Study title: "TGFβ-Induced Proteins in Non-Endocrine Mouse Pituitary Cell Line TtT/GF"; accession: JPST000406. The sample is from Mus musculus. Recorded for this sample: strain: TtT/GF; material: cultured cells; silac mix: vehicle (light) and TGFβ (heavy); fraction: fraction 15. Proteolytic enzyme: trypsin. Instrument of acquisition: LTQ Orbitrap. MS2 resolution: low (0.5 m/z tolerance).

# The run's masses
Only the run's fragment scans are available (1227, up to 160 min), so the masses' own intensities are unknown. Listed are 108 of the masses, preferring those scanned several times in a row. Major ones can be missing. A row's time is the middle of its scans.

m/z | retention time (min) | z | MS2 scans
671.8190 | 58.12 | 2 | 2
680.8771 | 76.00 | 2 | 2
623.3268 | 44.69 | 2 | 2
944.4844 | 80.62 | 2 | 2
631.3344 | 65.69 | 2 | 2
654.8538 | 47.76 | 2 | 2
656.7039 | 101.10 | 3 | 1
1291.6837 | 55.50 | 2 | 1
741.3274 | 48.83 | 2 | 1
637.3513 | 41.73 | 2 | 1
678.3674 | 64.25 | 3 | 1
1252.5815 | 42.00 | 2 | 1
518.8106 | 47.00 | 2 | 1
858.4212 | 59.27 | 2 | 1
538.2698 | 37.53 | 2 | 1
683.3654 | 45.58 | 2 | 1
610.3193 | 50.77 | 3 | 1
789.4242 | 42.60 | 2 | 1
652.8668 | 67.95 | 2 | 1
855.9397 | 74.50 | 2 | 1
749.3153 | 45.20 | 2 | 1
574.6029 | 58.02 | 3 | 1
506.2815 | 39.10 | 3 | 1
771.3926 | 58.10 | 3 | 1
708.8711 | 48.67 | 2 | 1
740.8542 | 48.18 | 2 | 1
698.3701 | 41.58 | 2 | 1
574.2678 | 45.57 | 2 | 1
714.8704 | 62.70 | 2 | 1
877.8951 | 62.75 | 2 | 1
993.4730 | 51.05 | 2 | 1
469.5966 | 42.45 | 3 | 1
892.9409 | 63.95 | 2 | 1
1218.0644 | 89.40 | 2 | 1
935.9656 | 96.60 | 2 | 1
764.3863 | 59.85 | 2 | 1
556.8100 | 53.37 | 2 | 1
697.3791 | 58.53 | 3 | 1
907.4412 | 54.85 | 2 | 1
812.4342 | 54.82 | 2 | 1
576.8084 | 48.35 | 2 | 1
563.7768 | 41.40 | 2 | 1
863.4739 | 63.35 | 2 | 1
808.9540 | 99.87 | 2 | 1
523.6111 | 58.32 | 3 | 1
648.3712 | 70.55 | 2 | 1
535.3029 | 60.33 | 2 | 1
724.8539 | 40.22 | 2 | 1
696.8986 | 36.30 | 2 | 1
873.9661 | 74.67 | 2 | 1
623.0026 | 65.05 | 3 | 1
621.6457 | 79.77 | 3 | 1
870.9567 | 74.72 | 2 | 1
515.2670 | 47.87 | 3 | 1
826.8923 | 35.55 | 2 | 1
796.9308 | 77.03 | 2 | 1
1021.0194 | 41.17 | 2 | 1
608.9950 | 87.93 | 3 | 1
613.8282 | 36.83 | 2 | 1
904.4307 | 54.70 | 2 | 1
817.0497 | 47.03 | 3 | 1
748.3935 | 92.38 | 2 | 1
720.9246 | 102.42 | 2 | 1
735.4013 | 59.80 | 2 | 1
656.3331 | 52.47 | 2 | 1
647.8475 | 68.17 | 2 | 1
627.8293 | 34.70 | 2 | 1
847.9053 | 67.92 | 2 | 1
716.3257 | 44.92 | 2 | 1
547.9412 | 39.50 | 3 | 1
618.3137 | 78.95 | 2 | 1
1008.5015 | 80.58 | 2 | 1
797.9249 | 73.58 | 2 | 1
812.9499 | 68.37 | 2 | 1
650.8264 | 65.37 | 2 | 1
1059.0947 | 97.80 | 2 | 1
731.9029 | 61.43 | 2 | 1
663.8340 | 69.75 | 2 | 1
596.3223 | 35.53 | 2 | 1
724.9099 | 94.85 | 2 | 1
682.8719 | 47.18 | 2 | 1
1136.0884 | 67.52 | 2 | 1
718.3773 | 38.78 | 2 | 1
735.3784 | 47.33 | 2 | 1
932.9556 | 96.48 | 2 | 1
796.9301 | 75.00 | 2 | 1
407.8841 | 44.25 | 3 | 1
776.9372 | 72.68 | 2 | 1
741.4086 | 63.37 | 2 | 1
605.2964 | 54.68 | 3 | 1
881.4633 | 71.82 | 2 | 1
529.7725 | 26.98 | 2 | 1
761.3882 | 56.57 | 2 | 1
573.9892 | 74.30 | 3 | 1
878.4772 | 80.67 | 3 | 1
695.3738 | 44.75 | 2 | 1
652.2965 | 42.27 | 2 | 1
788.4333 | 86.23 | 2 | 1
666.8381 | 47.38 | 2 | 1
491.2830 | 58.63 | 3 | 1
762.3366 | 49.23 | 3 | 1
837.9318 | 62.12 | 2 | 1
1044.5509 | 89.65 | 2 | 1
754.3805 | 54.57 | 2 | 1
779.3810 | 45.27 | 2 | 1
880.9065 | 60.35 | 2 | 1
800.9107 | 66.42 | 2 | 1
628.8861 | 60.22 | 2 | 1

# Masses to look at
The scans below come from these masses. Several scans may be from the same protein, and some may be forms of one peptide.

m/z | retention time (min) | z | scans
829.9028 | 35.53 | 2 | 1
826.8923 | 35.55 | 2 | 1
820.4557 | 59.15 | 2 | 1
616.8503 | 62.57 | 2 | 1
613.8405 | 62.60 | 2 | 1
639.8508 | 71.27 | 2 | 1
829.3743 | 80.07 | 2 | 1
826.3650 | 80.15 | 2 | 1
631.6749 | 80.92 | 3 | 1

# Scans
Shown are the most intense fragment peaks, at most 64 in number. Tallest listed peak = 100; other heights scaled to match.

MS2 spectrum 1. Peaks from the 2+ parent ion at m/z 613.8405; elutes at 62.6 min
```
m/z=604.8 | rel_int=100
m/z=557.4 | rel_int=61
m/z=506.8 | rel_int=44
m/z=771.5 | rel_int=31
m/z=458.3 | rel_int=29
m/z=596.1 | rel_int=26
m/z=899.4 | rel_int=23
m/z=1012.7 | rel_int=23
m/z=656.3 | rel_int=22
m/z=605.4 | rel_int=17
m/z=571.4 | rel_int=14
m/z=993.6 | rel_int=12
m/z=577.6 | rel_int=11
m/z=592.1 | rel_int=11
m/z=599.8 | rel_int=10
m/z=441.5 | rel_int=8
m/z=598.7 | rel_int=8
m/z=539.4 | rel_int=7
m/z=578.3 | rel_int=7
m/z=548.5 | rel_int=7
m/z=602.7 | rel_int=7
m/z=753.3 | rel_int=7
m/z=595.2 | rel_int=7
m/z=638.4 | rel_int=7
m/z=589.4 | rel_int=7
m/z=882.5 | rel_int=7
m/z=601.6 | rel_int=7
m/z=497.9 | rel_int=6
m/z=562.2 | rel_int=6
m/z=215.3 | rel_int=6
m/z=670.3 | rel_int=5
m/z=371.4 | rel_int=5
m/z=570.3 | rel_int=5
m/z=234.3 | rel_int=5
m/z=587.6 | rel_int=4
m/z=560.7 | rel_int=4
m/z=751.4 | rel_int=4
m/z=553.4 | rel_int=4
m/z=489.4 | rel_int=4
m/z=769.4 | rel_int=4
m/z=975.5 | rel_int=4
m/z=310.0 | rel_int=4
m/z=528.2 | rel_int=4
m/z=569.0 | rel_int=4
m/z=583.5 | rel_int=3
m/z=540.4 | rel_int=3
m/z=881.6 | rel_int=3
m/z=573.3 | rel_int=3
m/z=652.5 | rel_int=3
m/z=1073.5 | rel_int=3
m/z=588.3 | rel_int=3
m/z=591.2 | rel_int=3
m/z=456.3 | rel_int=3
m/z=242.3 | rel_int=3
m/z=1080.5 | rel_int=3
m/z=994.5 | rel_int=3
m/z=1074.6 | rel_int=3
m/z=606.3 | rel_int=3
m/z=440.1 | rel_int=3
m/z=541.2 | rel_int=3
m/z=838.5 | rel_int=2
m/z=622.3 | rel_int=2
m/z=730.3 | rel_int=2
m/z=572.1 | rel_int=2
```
Matched peaks:
ion	m/z
b2	215.3
y2	234.3
y3	371.4
y8-H2O²⁺	441.5
b4	456.3
y4	458.3
y9²⁺	506.8
y5-H2O	539.4
b5-H2O	553.4
y5	557.4
b5	571.4
precursor-H2O²⁺	604.8
y6-H2O	638.4
b6-H2O	652.5
y6	656.3
b7-H2O	751.4
y7	771.5
b8-H2O	838.5
y8-NH3	882.5
y8	899.4
b9	993.6
b9 M+1	994.5
y9	1012.7
Peptide call: ITLQDVVSHSK
Confidence: 99%

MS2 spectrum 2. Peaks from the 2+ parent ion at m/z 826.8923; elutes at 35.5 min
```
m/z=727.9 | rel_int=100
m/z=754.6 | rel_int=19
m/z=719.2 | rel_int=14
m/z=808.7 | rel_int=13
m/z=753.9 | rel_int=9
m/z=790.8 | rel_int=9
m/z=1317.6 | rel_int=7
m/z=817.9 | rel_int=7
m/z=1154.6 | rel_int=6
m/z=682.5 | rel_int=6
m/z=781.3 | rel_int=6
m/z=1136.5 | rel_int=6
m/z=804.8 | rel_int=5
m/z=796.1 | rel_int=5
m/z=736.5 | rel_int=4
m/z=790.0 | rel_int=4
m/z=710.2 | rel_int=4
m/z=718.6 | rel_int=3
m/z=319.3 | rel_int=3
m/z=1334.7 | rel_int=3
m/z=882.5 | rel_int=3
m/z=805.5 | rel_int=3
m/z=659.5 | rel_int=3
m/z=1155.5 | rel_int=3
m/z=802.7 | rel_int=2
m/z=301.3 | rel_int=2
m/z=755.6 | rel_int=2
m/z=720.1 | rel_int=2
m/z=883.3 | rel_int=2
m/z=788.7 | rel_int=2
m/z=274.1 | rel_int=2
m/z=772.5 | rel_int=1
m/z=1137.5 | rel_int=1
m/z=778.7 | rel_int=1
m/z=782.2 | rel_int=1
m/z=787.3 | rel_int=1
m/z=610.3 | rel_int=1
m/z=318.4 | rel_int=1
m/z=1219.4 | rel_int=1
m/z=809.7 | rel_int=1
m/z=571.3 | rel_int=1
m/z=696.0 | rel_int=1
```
Matched peaks:
ion	m/z
y3	319.3
y13-H2O²⁺	719.2
y13²⁺	727.9
b7-NH3	754.6
b7-NH3 M+1	755.6
y7	781.3
y7 M+1	782.2
precursor-H2O²⁺	817.9
y8	882.5
y11-H2O	1136.5
y11-H2O M+1	1137.5
y11	1154.6
y11 M+1	1155.5
b12	1334.7
Peptide call: TPHYGSQTPLHDGSR
Confidence: 99%

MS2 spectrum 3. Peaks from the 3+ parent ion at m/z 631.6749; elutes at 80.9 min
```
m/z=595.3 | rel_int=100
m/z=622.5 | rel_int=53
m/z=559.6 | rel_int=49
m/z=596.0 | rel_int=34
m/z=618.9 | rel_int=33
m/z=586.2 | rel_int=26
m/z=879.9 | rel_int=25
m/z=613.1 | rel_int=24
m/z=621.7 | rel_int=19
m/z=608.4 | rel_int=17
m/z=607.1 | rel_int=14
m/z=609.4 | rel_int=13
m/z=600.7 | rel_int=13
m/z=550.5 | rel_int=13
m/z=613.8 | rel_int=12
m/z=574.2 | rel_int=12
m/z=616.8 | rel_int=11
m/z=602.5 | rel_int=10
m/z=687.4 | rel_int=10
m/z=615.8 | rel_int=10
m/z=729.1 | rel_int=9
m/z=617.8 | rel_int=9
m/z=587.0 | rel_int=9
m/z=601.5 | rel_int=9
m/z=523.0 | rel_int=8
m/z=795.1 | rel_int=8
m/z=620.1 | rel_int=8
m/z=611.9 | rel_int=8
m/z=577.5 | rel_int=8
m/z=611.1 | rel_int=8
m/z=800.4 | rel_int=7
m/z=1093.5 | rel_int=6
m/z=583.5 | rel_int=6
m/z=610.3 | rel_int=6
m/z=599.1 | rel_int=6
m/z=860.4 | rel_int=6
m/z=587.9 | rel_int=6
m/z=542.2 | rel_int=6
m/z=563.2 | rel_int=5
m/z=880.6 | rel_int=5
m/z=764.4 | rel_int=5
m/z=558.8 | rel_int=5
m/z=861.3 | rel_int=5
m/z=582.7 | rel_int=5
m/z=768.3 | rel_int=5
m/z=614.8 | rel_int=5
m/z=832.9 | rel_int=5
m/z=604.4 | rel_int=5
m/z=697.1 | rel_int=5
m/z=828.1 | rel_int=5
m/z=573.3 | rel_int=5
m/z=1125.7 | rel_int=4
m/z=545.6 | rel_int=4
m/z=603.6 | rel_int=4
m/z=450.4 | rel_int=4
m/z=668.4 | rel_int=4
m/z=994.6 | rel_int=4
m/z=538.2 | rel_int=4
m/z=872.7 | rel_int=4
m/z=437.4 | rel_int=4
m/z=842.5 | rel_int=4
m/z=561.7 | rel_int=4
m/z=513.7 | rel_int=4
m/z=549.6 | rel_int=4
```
Matched peaks:
ion	m/z
y5	437.4
y9²⁺	450.4
y6	574.2
y7	687.4
b12²⁺	729.1
b13²⁺	764.4
b6	768.3
y8	800.4
b15²⁺	842.5
y16²⁺	879.9
b8	994.6
b9	1093.5
y11	1125.7
Peptide call: K(+6)WDTC(cam)APEVILHAVGGK(+6)
Confidence: 99%

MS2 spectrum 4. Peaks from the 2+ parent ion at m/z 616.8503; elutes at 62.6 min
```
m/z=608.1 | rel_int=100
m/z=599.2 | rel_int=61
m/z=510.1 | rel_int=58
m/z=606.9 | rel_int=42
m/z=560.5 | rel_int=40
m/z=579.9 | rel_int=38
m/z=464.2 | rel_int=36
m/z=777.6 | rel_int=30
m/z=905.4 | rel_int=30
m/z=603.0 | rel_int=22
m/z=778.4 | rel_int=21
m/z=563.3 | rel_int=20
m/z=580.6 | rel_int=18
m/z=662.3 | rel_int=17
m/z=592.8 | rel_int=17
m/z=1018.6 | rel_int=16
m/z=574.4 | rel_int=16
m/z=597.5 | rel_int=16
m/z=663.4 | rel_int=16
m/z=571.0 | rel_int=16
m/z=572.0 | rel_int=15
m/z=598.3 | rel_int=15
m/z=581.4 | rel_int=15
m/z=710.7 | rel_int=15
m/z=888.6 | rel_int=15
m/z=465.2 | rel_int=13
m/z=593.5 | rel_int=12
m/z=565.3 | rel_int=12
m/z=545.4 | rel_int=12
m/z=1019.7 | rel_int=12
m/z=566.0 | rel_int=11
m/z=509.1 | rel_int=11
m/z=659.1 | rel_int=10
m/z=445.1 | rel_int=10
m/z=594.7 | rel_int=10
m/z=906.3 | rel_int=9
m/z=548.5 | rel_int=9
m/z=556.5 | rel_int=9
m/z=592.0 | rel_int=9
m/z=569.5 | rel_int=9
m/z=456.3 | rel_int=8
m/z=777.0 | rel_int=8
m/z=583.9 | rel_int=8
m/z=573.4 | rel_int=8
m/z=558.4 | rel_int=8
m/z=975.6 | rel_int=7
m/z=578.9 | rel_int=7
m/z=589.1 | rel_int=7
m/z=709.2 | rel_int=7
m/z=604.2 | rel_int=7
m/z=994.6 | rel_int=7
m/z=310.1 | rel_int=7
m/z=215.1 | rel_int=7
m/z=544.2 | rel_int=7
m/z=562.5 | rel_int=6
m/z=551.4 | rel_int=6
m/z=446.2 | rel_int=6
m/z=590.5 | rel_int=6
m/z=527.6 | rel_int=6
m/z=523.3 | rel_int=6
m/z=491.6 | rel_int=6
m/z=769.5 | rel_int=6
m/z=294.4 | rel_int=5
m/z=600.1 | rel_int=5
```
Against scan 1, the neutral mass is about 6.02 Da heavier. The peaks in common include scan 1's b2 and b4. Moved by the same mass: that scan's y4 to 464.2, y5 to 563.3, y6 to 662.3, y7 to 777.6, y8 to 905.4.
Matched peaks:
ion	m/z
b2	215.1
b3-H2O	310.1
b4	456.3
y4	464.2
y4 M+1	465.2
y9²⁺	510.1
y5-H2O	545.4
y10-H2O²⁺	551.4
y10²⁺	560.5
y5	563.3
precursor-H2O²⁺	608.1
y6	662.3
b7	769.5
y7	777.6
y8	905.4
y8 M+1	906.3
b9-H2O	975.6
y9	1018.6
y9 M+1	1019.7
Peptide call: ITLQDVVSHSK(+6)
Confidence: 99%

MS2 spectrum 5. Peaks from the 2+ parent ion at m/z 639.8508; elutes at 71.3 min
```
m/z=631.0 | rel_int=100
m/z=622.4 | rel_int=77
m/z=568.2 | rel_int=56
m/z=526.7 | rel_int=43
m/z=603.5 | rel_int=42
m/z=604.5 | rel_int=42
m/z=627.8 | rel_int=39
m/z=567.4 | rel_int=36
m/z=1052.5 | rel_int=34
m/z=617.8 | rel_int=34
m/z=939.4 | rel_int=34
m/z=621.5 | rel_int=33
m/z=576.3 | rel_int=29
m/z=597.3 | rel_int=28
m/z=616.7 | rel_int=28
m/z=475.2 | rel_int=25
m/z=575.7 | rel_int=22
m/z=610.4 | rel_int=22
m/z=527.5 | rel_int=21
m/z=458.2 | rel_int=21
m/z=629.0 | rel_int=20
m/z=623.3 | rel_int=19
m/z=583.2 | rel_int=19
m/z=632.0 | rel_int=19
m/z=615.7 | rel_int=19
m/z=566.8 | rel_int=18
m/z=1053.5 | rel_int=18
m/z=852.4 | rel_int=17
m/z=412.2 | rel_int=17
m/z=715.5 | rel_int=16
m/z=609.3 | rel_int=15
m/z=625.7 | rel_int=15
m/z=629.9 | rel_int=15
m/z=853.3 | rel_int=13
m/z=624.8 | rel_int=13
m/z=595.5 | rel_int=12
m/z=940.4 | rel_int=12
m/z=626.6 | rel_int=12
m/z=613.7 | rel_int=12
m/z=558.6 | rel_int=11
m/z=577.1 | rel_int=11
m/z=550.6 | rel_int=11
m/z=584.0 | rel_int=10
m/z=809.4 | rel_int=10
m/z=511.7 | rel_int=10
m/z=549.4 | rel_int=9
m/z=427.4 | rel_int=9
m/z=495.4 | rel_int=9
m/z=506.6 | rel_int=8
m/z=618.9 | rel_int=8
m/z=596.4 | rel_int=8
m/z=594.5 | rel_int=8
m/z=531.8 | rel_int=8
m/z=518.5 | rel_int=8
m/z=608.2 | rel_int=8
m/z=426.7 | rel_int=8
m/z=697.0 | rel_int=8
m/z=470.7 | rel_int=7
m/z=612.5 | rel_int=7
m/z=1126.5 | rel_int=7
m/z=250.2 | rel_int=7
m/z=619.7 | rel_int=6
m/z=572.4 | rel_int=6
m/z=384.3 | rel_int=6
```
Matched peaks:
ion	m/z
y2-H2O	250.2
y6²⁺	426.7
b4	427.4
y8²⁺	526.7
y4	568.2
y9²⁺	583.2
precursor-H2O²⁺	631.0
y5	715.5
y6	852.4
y7	939.4
y7 M+1	940.4
y8	1052.5
y8 M+1	1053.5
b9	1126.5
Peptide call: ILLSHFNWDK(+6)
Confidence: 99%

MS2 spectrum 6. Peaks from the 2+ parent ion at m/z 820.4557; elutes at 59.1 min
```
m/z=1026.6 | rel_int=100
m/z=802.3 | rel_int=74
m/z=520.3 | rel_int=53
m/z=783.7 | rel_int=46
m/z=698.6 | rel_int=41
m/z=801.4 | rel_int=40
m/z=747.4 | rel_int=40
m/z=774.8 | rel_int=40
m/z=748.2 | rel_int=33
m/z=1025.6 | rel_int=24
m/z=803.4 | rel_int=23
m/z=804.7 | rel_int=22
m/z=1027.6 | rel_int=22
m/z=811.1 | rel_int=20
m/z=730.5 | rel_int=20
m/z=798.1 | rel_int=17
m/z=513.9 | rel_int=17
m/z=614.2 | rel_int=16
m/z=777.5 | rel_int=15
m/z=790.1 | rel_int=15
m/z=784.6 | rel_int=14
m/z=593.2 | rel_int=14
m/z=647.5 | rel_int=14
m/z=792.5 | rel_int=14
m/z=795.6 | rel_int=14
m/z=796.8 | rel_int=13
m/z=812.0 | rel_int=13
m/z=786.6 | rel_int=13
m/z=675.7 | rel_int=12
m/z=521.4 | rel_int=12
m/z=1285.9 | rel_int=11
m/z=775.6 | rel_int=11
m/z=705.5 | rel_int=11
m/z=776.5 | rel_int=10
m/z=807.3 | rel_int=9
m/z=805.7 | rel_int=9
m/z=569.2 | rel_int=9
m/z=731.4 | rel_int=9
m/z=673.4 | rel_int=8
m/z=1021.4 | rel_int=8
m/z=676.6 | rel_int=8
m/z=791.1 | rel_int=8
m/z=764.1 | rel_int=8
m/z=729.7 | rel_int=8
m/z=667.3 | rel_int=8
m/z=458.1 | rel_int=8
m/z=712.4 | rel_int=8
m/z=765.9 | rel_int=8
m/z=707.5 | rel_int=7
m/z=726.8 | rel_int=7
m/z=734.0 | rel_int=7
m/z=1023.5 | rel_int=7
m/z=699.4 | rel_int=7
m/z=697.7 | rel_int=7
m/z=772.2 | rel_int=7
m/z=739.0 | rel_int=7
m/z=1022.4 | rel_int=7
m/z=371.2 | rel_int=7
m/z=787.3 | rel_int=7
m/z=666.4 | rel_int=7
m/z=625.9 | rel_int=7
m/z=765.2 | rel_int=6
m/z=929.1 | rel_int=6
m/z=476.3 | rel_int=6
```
Matched peaks:
ion	m/z
a4	458.1
y9²⁺	513.9
y5	593.2
b5	614.2
y12²⁺	707.5
y6-H2O	712.4
y6	730.5
y6 M+1	731.4
y13²⁺	764.1
y9	1026.6
y9 M+1	1027.6
Peptide call: LLQMQPAQHGEIIR(+6)
Confidence: 98%

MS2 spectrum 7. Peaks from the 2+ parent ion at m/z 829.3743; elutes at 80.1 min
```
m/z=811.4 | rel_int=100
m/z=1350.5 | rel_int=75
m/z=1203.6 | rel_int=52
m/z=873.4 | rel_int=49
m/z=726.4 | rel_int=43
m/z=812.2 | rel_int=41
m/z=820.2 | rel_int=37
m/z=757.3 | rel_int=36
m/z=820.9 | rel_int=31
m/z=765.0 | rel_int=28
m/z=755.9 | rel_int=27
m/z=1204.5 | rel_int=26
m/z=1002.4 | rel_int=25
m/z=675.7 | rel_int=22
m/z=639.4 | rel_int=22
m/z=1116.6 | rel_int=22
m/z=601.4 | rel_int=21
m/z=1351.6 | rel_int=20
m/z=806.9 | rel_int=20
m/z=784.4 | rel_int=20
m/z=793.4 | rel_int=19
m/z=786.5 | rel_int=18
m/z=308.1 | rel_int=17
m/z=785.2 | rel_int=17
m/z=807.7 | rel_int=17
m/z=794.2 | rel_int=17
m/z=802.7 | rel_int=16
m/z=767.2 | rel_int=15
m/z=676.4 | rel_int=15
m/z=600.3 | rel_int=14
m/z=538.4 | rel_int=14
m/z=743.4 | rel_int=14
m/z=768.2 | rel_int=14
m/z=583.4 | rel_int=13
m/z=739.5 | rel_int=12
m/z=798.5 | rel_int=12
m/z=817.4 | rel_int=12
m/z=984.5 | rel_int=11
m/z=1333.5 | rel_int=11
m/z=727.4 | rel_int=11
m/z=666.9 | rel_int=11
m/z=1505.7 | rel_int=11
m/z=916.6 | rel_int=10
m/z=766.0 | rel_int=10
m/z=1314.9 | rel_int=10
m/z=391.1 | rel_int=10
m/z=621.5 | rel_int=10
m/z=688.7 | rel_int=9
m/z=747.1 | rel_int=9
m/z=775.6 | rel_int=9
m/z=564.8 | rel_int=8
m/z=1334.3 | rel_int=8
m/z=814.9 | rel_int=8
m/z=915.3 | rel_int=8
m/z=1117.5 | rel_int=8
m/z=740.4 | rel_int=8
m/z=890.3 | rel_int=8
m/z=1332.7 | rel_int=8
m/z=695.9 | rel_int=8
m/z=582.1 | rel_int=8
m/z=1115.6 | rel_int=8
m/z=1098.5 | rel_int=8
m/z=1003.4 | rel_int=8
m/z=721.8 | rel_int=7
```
Matched peaks:
ion	m/z
b2	308.1
y3	391.1
y4	538.4
y5	639.4
y6	726.4
y6 M+1	727.4
y12²⁺	755.9
a6	757.3
b6-H2O	767.2
precursor-H2O²⁺	820.2
y7	873.4
b7-NH3	915.3
y8	1002.4
y8 M+1	1003.4
y9-H2O	1098.5
y9	1116.6
y9 M+1	1117.5
y10	1203.6
y10 M+1	1204.5
y11-H2O	1332.7
y11	1350.5
y11 M+1	1351.6
b12	1505.7
Peptide call: FC(cam)FSNEFSTFTHK(+6)
Confidence: 99%

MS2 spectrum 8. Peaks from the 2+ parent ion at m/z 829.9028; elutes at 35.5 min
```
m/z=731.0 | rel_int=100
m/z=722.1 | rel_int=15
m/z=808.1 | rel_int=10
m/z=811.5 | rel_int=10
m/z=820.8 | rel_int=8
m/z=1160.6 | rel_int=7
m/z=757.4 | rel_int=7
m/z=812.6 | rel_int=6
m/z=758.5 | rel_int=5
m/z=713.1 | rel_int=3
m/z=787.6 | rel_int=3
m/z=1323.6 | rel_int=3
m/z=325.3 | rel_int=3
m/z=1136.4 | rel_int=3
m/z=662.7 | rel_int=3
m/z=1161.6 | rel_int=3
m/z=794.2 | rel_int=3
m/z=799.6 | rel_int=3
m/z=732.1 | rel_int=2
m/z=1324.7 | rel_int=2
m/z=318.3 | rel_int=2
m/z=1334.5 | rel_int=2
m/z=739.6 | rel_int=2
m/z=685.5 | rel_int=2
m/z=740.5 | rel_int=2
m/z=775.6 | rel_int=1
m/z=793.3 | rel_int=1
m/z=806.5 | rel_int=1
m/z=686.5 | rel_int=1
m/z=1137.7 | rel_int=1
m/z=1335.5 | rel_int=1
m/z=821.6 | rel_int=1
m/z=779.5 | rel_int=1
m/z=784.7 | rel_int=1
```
Against scan 2, the neutral mass is about 6.02 Da heavier. Recurring here: scan 2's b12. Shifted by that mass, divided by the ion's charge: scan 2's y3 to 325.3, y7 to 787.6, y11 to 1160.6, y13²⁺ to 731.0.
Matched peaks:
ion	m/z
b3-H2O	318.3
y3	325.3
y12²⁺	662.7
y13-H2O²⁺	722.1
y13²⁺	731.0
y7	787.6
precursor-H2O²⁺	820.8
y11	1160.6
y11 M+1	1161.6
y12	1323.6
y12 M+1	1324.7
b12	1334.5
b12 M+1	1335.5
Peptide call: TPHYGSQTPLHDGSR(+6)
Confidence: 99%

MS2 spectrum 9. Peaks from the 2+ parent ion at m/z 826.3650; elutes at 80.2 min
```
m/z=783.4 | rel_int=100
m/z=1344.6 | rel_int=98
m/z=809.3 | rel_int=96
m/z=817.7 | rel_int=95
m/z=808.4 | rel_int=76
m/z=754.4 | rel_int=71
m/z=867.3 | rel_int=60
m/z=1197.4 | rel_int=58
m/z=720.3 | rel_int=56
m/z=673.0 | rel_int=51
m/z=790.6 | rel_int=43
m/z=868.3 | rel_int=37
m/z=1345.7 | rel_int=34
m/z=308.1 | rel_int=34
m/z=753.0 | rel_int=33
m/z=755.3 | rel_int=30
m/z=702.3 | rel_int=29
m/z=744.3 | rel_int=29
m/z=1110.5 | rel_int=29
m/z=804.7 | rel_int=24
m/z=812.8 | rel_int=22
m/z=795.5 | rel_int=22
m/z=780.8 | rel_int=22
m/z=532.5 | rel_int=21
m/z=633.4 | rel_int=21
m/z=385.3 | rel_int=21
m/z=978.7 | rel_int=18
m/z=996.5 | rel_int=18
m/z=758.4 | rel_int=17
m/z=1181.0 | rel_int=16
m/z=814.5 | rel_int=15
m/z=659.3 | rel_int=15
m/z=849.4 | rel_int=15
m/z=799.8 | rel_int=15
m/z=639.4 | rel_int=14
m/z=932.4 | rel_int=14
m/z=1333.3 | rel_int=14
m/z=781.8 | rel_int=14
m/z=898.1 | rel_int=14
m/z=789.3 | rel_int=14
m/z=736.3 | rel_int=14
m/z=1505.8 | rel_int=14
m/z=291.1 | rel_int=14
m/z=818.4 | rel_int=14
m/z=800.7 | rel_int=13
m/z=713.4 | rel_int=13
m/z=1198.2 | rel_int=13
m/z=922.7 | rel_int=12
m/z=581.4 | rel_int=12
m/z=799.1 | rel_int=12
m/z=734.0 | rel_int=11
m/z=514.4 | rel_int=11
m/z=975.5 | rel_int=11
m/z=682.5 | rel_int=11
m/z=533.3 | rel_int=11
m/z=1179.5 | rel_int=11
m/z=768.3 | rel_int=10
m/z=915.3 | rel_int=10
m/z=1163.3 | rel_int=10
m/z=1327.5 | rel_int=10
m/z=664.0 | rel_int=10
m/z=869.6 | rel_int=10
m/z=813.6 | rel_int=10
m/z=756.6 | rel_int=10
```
Compared with scan 7, this peptide measures about 6.02 Da lighter. The peaks in common include that scan's b2. Shifted by that mass: scan 7's y3 to 385.3, y4 to 532.5, y5 to 633.4, y6 to 720.3, y7 to 867.3.
Matched peaks:
ion	m/z
b2	308.1
y3	385.3
y4	532.5
y5	633.4
y11²⁺	673.0
y6-H2O	702.3
y6	720.3
y12²⁺	753.0
b6-NH3	768.3
precursor-H2O²⁺	817.7
y7-H2O	849.4
y7	867.3
y7 M+1	868.3
b7-NH3	915.3
b7	932.4
y8	996.5
y9	1110.5
y10-H2O	1179.5
y10	1197.4
y10 M+1	1198.2
y11-NH3	1327.5
y11	1344.6
y11 M+1	1345.7
Peptide call: FC(cam)FSNEFSTFTHK
Confidence: 99%

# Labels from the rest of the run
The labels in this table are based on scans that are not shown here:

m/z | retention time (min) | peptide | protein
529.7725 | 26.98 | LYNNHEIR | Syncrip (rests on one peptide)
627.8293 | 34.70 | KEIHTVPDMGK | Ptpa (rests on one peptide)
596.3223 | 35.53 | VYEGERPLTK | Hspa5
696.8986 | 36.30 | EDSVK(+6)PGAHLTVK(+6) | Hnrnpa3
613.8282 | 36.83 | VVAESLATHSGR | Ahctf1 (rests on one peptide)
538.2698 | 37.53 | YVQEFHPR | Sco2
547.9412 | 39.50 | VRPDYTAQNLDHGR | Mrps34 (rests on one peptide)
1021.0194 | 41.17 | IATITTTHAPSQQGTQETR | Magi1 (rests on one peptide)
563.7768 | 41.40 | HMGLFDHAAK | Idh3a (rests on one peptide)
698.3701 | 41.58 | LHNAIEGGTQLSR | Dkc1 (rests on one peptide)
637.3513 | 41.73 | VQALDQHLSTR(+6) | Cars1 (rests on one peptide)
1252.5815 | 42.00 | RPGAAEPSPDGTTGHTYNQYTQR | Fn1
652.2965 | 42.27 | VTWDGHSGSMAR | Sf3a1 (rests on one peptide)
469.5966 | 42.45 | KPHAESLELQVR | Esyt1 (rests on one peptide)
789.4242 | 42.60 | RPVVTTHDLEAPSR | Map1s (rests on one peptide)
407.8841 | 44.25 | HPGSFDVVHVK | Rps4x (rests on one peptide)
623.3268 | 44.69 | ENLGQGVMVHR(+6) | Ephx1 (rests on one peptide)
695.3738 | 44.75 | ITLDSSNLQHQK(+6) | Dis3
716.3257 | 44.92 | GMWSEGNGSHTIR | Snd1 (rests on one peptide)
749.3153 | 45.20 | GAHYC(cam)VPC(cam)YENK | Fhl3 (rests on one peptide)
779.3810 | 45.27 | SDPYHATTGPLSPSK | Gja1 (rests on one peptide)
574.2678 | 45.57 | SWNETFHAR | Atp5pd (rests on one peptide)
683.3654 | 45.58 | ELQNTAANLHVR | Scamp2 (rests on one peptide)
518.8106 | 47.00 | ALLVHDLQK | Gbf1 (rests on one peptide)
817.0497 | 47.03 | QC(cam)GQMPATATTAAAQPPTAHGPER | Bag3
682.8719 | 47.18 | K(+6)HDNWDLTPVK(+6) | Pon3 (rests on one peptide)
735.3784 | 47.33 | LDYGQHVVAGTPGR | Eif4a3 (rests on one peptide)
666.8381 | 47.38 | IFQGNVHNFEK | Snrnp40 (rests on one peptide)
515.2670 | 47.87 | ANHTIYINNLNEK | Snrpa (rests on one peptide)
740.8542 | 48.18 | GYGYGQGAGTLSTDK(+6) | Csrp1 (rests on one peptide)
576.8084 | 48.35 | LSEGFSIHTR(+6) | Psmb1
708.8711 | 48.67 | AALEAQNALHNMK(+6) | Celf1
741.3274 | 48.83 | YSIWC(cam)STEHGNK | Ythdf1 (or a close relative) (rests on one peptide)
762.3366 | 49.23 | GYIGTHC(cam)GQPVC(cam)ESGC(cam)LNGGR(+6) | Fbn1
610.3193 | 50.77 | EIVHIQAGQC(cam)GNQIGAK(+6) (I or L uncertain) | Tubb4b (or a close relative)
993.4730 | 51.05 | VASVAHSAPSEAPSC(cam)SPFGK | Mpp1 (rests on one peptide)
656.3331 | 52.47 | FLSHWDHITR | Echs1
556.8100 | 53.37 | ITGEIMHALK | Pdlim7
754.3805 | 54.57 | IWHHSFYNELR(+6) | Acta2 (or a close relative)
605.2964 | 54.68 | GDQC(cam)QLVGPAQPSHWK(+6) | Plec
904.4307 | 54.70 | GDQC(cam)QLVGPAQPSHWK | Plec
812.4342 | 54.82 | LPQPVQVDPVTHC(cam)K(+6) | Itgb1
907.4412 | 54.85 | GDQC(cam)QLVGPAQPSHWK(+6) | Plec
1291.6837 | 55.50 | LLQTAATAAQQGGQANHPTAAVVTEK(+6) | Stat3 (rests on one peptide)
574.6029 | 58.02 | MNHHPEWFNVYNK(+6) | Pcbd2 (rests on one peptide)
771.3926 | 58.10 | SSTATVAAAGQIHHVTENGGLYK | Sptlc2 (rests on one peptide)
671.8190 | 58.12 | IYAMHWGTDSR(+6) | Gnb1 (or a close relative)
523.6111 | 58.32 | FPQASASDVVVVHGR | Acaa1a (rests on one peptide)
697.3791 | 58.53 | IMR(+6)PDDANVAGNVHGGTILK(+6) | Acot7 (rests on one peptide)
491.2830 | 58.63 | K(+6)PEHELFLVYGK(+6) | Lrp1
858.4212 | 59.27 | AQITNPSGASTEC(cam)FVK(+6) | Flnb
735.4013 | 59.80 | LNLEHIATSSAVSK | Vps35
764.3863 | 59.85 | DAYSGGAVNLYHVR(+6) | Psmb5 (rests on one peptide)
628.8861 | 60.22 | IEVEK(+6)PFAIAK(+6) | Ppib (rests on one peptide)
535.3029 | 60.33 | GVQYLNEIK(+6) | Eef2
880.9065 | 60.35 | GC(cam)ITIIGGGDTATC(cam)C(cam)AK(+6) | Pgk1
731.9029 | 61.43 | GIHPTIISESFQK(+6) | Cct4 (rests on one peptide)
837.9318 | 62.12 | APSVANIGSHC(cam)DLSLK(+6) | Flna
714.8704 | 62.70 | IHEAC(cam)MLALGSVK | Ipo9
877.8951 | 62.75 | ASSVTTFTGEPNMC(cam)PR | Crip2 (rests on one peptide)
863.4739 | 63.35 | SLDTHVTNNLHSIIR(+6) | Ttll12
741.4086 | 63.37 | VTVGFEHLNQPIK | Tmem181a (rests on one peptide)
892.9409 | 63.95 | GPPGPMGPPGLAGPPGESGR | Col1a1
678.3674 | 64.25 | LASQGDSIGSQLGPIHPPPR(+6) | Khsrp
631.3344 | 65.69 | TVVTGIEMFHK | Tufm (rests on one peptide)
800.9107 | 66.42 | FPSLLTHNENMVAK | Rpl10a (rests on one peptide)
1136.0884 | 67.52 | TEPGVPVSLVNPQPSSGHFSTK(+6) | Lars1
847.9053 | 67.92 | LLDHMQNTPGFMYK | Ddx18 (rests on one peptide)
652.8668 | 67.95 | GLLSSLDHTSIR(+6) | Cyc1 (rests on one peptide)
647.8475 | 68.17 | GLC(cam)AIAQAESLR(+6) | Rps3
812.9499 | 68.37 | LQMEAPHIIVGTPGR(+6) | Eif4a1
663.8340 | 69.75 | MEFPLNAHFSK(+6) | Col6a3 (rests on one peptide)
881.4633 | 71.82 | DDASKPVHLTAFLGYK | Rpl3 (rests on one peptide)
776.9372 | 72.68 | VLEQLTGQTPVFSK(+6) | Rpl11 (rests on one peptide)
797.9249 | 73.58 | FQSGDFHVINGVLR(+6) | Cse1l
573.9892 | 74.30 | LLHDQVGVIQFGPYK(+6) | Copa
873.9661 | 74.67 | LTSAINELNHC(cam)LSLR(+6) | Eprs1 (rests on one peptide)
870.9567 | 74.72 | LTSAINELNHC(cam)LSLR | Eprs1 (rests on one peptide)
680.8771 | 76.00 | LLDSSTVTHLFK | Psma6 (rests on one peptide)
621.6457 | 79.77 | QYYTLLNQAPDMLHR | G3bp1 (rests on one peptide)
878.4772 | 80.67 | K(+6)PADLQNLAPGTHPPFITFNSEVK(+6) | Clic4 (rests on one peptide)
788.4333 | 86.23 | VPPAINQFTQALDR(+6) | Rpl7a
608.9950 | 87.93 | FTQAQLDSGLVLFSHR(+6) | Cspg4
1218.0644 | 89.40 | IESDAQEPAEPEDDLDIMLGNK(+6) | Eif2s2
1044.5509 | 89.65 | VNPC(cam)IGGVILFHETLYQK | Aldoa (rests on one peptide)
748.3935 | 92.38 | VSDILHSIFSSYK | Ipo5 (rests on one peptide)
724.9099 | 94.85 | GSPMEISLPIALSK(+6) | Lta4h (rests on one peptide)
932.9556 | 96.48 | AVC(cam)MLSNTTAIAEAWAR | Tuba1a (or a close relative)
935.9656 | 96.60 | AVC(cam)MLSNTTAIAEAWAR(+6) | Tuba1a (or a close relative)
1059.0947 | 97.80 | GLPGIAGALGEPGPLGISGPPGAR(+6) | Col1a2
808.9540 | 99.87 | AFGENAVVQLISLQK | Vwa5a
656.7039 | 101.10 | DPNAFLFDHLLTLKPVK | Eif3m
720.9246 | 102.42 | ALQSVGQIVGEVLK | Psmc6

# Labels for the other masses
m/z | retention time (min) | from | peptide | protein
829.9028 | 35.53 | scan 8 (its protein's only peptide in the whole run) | TPHYGSQTPLHDGSR(+6) | Supt5h (rests on one peptide)
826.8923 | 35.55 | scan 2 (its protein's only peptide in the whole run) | TPHYGSQTPLHDGSR | Supt5h (rests on one peptide)
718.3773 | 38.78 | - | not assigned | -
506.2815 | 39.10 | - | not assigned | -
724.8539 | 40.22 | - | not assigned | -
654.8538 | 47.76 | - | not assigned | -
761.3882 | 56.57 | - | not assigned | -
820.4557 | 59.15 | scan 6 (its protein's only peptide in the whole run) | LLQMQPAQHGEIIR(+6) | Ap3b1 (rests on one peptide)
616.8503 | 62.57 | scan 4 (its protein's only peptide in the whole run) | ITLQDVVSHSK(+6) | Iqgap1 (rests on one peptide)
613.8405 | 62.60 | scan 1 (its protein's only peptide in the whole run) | ITLQDVVSHSK | Iqgap1 (rests on one peptide)
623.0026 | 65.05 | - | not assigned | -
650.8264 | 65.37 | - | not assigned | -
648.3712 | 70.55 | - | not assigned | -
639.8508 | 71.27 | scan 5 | ILLSHFNWDK(+6) | Arih1
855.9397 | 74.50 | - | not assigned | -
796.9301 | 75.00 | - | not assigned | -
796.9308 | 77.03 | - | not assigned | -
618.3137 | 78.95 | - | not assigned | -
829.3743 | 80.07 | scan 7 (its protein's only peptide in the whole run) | FC(cam)FSNEFSTFTHK(+6) | Tmed7 (rests on one peptide)
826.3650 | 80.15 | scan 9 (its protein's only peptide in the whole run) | FC(cam)FSNEFSTFTHK | Tmed7 (rests on one peptide)
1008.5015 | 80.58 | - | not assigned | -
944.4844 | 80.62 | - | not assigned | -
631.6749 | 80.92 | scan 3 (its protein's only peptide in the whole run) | K(+6)WDTC(cam)APEVILHAVGGK(+6) | Bpnt1 (rests on one peptide)